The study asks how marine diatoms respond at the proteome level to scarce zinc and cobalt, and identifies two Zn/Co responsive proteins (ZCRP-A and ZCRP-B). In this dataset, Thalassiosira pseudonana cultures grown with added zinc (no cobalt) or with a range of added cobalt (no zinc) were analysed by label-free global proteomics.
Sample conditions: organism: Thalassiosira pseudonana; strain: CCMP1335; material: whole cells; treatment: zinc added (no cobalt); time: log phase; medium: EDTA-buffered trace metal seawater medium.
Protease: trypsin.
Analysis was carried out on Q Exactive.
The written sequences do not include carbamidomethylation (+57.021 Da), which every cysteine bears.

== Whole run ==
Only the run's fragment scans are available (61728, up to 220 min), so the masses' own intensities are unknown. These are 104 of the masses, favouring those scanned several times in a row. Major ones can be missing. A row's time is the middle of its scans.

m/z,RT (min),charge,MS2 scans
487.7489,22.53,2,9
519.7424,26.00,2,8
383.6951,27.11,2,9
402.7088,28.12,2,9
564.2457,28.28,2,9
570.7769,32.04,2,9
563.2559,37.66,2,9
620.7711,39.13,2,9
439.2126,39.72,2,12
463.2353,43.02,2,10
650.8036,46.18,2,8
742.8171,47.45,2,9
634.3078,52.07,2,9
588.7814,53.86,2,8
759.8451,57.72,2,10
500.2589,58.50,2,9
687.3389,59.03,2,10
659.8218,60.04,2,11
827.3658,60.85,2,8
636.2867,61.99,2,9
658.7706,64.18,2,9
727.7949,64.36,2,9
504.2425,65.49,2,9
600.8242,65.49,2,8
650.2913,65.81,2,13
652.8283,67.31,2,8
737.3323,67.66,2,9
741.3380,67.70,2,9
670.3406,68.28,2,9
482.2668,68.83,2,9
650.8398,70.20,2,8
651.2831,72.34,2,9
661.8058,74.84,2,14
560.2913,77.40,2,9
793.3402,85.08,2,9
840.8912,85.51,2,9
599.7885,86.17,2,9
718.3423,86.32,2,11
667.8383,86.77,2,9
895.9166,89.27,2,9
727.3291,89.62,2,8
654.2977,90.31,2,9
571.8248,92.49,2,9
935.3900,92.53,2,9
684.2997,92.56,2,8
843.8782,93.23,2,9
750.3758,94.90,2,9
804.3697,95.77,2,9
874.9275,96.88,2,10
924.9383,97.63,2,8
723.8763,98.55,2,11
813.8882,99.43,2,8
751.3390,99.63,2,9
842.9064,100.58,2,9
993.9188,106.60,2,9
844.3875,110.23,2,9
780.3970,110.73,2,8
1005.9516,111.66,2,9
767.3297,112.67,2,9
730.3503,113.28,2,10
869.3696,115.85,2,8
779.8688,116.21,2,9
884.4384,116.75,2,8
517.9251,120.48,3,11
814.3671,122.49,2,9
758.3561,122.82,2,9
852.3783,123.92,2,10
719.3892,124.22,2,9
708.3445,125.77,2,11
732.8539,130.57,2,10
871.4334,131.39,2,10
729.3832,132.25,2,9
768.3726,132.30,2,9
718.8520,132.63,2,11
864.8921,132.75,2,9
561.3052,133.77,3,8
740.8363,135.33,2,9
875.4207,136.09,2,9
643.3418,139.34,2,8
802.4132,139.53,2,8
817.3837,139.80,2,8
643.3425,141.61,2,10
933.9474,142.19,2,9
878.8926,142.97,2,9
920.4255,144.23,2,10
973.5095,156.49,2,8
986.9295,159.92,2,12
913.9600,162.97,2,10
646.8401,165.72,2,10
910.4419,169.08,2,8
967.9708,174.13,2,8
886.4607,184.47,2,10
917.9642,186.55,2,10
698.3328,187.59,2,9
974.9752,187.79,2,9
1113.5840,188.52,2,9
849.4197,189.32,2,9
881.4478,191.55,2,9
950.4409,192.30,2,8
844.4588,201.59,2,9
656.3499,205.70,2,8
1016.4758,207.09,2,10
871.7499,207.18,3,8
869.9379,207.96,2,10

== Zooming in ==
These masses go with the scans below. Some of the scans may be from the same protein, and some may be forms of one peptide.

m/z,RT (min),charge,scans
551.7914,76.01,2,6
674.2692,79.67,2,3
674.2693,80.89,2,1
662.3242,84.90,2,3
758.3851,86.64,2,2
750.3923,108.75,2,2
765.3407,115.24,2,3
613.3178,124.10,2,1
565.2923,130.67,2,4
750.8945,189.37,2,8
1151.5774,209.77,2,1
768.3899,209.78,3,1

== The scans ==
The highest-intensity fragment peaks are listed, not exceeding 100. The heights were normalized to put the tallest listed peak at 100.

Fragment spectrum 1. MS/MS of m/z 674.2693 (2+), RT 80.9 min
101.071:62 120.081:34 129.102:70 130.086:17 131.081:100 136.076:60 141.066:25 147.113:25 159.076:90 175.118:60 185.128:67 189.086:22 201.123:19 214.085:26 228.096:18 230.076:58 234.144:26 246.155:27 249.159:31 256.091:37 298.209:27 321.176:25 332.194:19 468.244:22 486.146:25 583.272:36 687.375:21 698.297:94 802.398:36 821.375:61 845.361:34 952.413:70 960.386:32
Peaks accounted for: 147.113 -> y1 +K | 234.144 -> y2 +S | 321.176 -> y3 +S | 468.244 -> y4 +F | 583.272 -> y5 +D | 698.297 -> y6 +D | 845.361 -> y7 +F | 960.386 -> y8 +D | 159.076 -> b2 +AS | 129.102 -> y1-H2O | 130.086 -> y1-NH3 | 141.066 -> b2-H2O | 256.091 -> b3-H2O | 486.146 -> b5-NH3 | 131.081 -> a2 | 230.076 -> internal DN | 120.081 -> immonium F
Peptide: ASDNDFDDFSSK (very strong, 99%)
Protein: Malonyl coa-acyl carrier protein transacylase (MCT1, B8C2A9, Thalassiosira pseudonana)

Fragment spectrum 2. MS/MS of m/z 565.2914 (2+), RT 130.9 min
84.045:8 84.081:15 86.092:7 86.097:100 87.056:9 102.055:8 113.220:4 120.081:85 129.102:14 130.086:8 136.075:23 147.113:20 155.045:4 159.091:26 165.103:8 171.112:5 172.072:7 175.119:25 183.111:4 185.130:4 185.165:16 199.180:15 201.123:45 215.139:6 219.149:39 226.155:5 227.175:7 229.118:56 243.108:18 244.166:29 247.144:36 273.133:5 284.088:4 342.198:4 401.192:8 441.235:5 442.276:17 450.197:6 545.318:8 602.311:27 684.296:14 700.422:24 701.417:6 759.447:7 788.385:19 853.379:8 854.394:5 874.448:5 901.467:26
Peaks accounted for: 175.119 -> y1 +R | 442.276 -> y4 +GPI | 602.311 -> y5 +C | 788.385 -> y6 +W | 901.467 -> y7 +L | 229.118 -> b2 +VE | 342.198 -> b3 +L | 201.123 -> a2 | 84.045 -> immonium E-H2O | 86.097 -> immonium L/I | 102.055 -> immonium E | 159.091 -> immonium W
Peptide: VELWCGPIR (strong, 90%)
Protein: Uncharacterized protein (THAPSDRAFT_3883, B8BW83, Thalassiosira pseudonana)

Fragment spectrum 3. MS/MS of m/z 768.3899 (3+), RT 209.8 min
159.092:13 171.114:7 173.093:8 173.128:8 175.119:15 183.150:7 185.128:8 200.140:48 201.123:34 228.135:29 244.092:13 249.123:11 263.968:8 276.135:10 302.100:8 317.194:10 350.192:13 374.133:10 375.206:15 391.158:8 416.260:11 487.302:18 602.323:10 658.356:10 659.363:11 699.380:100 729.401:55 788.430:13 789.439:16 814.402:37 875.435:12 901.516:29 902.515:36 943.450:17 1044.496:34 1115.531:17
Peaks accounted for: 175.119 -> y1 +R | 317.194 -> y3 +AA | 416.260 -> y4 +V | 487.302 -> y5 +A | 602.323 -> y6 +D | 699.380 -> y7 +P | 350.192 -> y7^2 | 814.402 -> y8 +D | 943.450 -> y9 +E | 1044.496 -> y10 +T | 1115.531 -> y11 +A | 228.135 -> b2 +NL | 375.206 -> b3 +F | 200.140 -> a2 | 171.114 -> internal AV | 173.093 -> internal AT | 185.128 -> internal AL | 276.135 -> internal FQ | 159.092 -> immonium W
Peptide: NLFQLWNSALATEDPDAVAAR as its M+1 isotope (very strong, 98%)
Protein: Calcium/calmodulin-dependent protein kinase II association-domain domain-containing protein (THAPSDRAFT_264181, B8CCH0, Thalassiosira pseudonana)

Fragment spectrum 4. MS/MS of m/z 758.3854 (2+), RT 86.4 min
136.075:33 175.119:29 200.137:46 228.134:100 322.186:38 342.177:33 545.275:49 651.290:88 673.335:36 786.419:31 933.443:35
Peaks accounted for: 175.119 -> y1 +R | 545.275 -> y5 | 673.335 -> y6 +Q | 786.419 -> y7 +I | 933.443 -> y8 +M[Oxidation] | 228.134 -> b2 +NL | 342.177 -> b3 +N | 200.137 -> a2
Peptide: NLNLQM[Oxidation]IQGQNAR (very strong, 99%)
Protein: Uncharacterized protein (THAPSDRAFT_3883, B8BW83, Thalassiosira pseudonana)

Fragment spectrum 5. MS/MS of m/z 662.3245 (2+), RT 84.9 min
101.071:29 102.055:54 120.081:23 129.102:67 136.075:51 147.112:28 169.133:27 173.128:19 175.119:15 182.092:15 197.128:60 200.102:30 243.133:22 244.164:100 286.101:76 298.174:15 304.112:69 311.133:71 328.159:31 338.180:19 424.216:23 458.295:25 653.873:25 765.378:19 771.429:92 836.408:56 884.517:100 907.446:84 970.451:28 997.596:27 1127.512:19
Peaks accounted for: 147.112 -> y1 +K | 244.164 -> y2 +P | 765.378 -> y7 | 836.408 -> y8 +A | 907.446 -> y9 +A | 304.112 -> b3 +SSE | 129.102 -> y1-H2O | 286.101 -> b3-H2O | 102.055 -> immonium E | 120.081 -> immonium F
Peptide: SSELAADSTAFPK (very strong, 99%)
Protein: Uncharacterized protein (THAPSDRAFT_3883, B8BW83, Thalassiosira pseudonana)
Further peaks fit a co-eluting peptide: QAQILAQNPTLK [z=2] - 200.102 -> b2 | 328.159 -> b3 | 458.295 -> y4 | 771.429 -> y7 | 884.517 -> y8 | 997.596 -> y9

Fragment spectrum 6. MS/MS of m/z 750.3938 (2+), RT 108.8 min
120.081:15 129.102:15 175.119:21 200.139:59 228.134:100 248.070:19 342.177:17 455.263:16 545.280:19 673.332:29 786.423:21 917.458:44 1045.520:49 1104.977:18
Against scan 4, this peptide measures about 15.98 Da lighter. The peaks in common include that scan's b2, b3, y1, y5, y6 and y7. Shifted by that mass: scan 4's y8 to 917.458.
Peaks accounted for: 175.119 -> y1 +R | 545.280 -> y5 | 673.332 -> y6 +Q | 786.423 -> y7 +I | 917.458 -> y8 +M | 1045.520 -> y9 +Q | 228.134 -> b2 +NL | 342.177 -> b3 +N | 455.263 -> b4 +L | 200.139 -> a2
Peptide: NLNLQMIQGQNAR (very strong, 99%)
Protein: Uncharacterized protein (THAPSDRAFT_3883, B8BW83, Thalassiosira pseudonana)

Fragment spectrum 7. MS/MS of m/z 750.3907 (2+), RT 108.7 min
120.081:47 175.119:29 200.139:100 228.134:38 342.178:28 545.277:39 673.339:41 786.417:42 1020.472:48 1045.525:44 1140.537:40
The same precursor as scan 6 and at about the same time. The peaks in common include that scan's b2, b3, y1, y5, y6, y7 and y9.
Peaks accounted for: 175.119 -> y1 +R | 545.277 -> y5 | 673.339 -> y6 +Q | 786.417 -> y7 +I | 1045.525 -> y9 +QM | 228.134 -> b2 +NL | 342.178 -> b3 +N | 200.139 -> a2
Peptide: NLNLQMIQGQNAR (very strong, 99%)
Protein: Uncharacterized protein (THAPSDRAFT_3883, B8BW83, Thalassiosira pseudonana)

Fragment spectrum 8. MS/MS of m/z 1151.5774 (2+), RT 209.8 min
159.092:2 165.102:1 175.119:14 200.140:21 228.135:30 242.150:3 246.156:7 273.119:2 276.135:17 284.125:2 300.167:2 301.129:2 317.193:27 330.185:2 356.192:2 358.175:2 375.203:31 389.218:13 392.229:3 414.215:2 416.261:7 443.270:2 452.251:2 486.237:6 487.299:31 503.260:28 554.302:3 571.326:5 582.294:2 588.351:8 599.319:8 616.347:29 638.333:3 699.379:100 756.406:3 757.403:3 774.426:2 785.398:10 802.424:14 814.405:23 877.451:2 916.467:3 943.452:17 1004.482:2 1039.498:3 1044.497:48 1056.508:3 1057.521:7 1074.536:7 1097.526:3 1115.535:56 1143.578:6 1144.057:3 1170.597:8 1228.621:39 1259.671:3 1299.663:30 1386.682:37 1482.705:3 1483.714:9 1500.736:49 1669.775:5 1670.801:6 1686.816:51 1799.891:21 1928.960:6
Peaks accounted for: 175.119 -> y1 +R | 246.156 -> y2 +A | 317.193 -> y3 +A | 416.261 -> y4 +V | 487.299 -> y5 +A | 699.379 -> y7 +PD | 814.405 -> y8 +D | 943.452 -> y9 +E | 1044.497 -> y10 +T | 1115.535 -> y11 +A | 1228.621 -> y12 +L | 1299.663 -> y13 +A | 1386.682 -> y14 +S | 1500.736 -> y15 +N | 1686.816 -> y16 +W | 1799.891 -> y17 +L | 228.135 -> b2 +NL | 375.203 -> b3 +F | 503.260 -> b4 +Q | 616.347 -> b5 +L | 802.424 -> b6 +W | 916.467 -> b7 +N | 1074.536 -> b9 +SA | 300.167 -> y3-NH3 | 1097.526 -> y11-H2O | 1483.714 -> y15-NH3 | 1669.775 -> y16-NH3 | 358.175 -> b3-NH3 | 486.237 -> b4-NH3 | 599.319 -> b5-NH3 | 785.398 -> b6-NH3 | 1057.521 -> b9-NH3 | 1170.597 -> b10-NH3 | 200.140 -> a2 | 588.351 -> a5 | 774.426 -> a6 | 242.150 -> internal QL | 273.119 -> internal NSA | 276.135 -> internal FQ | 284.125 -> internal PDA | 301.129 -> internal WN | 389.218 -> internal LFQ | 414.215 -> internal LWN | 159.092 -> immonium W
Peptide: NLFQLWNSALATEDPDAVAAR (very strong, 99%)
Protein: Calcium/calmodulin-dependent protein kinase II association-domain domain-containing protein (THAPSDRAFT_264181, B8CCH0, Thalassiosira pseudonana)

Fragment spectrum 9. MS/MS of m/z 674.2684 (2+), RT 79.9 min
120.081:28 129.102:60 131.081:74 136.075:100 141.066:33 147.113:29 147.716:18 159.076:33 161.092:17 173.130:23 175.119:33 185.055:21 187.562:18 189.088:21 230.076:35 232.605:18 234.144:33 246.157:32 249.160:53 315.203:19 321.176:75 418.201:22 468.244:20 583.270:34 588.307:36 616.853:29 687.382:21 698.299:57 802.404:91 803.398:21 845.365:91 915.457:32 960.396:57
Same precursor as scan 1. Recurring here: that scan's y1, y2, y3, y4, y5, y6, y7 and y8.
Peaks accounted for: 147.113 -> y1 +K | 234.144 -> y2 +S | 321.176 -> y3 +S | 468.244 -> y4 +F | 583.270 -> y5 +D | 698.299 -> y6 +D | 845.365 -> y7 +F | 960.396 -> y8 +D | 159.076 -> b2 +AS | 129.102 -> y1-H2O | 141.066 -> b2-H2O | 131.081 -> a2 | 230.076 -> internal DN | 120.081 -> immonium F
Peptide: ASDNDFDDFSSK (very strong, 99%)
Protein: Malonyl coa-acyl carrier protein transacylase (MCT1, B8C2A9, Thalassiosira pseudonana)

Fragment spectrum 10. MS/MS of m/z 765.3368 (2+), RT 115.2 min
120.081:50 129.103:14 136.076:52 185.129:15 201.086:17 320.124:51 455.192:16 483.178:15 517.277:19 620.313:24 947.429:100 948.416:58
Peaks accounted for: 620.313 -> y5 | 947.429 -> y8 +PDD | 320.124 -> b3 +FGD | 483.178 -> b4 +Y | 455.192 -> a4 | 120.081 -> immonium F | 136.076 -> immonium Y
Peptide: FGDYVPDDPNSFR as its M+1 isotope (moderate, 80%)
Protein: Protein transport protein SEC23 (THAPSDRAFT_22248, B8BZ96, Thalassiosira pseudonana), if the peptide is right

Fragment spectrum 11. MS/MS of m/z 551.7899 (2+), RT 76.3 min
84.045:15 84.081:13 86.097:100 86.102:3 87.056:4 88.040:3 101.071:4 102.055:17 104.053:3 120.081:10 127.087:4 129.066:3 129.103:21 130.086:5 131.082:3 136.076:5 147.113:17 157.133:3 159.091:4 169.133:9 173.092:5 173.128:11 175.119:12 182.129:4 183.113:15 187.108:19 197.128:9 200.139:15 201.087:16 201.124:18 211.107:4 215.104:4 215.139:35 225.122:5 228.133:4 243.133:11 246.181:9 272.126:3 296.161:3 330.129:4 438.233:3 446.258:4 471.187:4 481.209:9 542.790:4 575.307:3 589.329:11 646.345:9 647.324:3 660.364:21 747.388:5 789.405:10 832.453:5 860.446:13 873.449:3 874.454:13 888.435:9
Peaks accounted for: 175.119 -> y1 +R | 589.329 -> y5 | 660.364 -> y6 +A | 789.405 -> y7 +E | 860.446 -> y8 +A | 243.133 -> b2 +EL | 225.122 -> b2-H2O | 296.161 -> b3-H2O | 102.055 -> a1 | 215.139 -> a2 | 542.790 -> parent-H2O^2 | 173.092 -> internal AT | 201.087 -> internal AE | 272.126 -> internal AEA | 84.045 -> immonium E-H2O | 86.097 -> immonium L/I
Peptide: ELAEATELAR (strong, 85%)
Protein: oligopeptidase A (THAPSDRAFT_26436, B8CE50, Thalassiosira pseudonana)

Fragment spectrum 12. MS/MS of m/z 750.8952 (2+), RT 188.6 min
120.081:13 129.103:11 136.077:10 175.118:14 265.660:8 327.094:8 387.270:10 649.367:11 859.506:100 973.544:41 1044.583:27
Peaks accounted for: 175.118 -> y1 +R | 387.270 -> y3 +LV | 649.367 -> y5 +FD | 859.506 -> y7 +PI | 973.544 -> y8 +N | 1044.583 -> y9 +A | 327.094 -> b4-NH3 | 120.081 -> immonium F
Peptide: GNGDLANPIFDLVR (strong, 90%)
Protein: Uncharacterized protein (THAPSDRAFT_4385, B8BZ49, Thalassiosira pseudonana)

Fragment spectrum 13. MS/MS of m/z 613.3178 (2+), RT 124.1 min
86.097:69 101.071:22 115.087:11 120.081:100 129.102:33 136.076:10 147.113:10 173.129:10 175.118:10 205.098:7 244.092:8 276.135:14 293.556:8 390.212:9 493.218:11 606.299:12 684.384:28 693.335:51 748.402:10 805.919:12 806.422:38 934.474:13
Peaks accounted for: no ion series assigned
Peptide: none found

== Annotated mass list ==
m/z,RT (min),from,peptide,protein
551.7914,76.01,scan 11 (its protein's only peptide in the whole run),ELAEATELAR,oligopeptidase A (B8CE50) (rests on one peptide)
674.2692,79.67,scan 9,ASDNDFDDFSSK,MCT1
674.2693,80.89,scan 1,ASDNDFDDFSSK,MCT1
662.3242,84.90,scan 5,SSELAADSTAFPK,Uncharacterized protein (B8BW83)
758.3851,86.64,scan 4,NLNLQM[Oxidation]IQGQNAR,Uncharacterized protein (B8BW83)
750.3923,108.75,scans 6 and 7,NLNLQMIQGQNAR,Uncharacterized protein (B8BW83)
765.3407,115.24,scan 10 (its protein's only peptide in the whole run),FGDYVPDDPNSFR as its M+1 isotope (uncertain),"Protein transport protein SEC23 (B8BZ96), if the peptide is right (rests on one peptide)"
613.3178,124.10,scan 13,unknown,-
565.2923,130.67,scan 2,VELWCGPIR,Uncharacterized protein (B8BW83)
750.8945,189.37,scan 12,GNGDLANPIFDLVR,Uncharacterized protein (B8BZ49)
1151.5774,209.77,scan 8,NLFQLWNSALATEDPDAVAAR,Calcium/calmodulin-dependent protein kinase II association-domain domain-containing protein (B8CCH0)
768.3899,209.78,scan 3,NLFQLWNSALATEDPDAVAAR as its M+1 isotope,Calcium/calmodulin-dependent protein kinase II association-domain domain-containing protein (B8CCH0)

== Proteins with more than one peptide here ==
- Scans 2, 4, 5, 6 and 7: 3 peptides of Uncharacterized protein (THAPSDRAFT_3883, B8BW83, Thalassiosira pseudonana). These scans cover residues 72-97 and 124-132 of its 367 residues.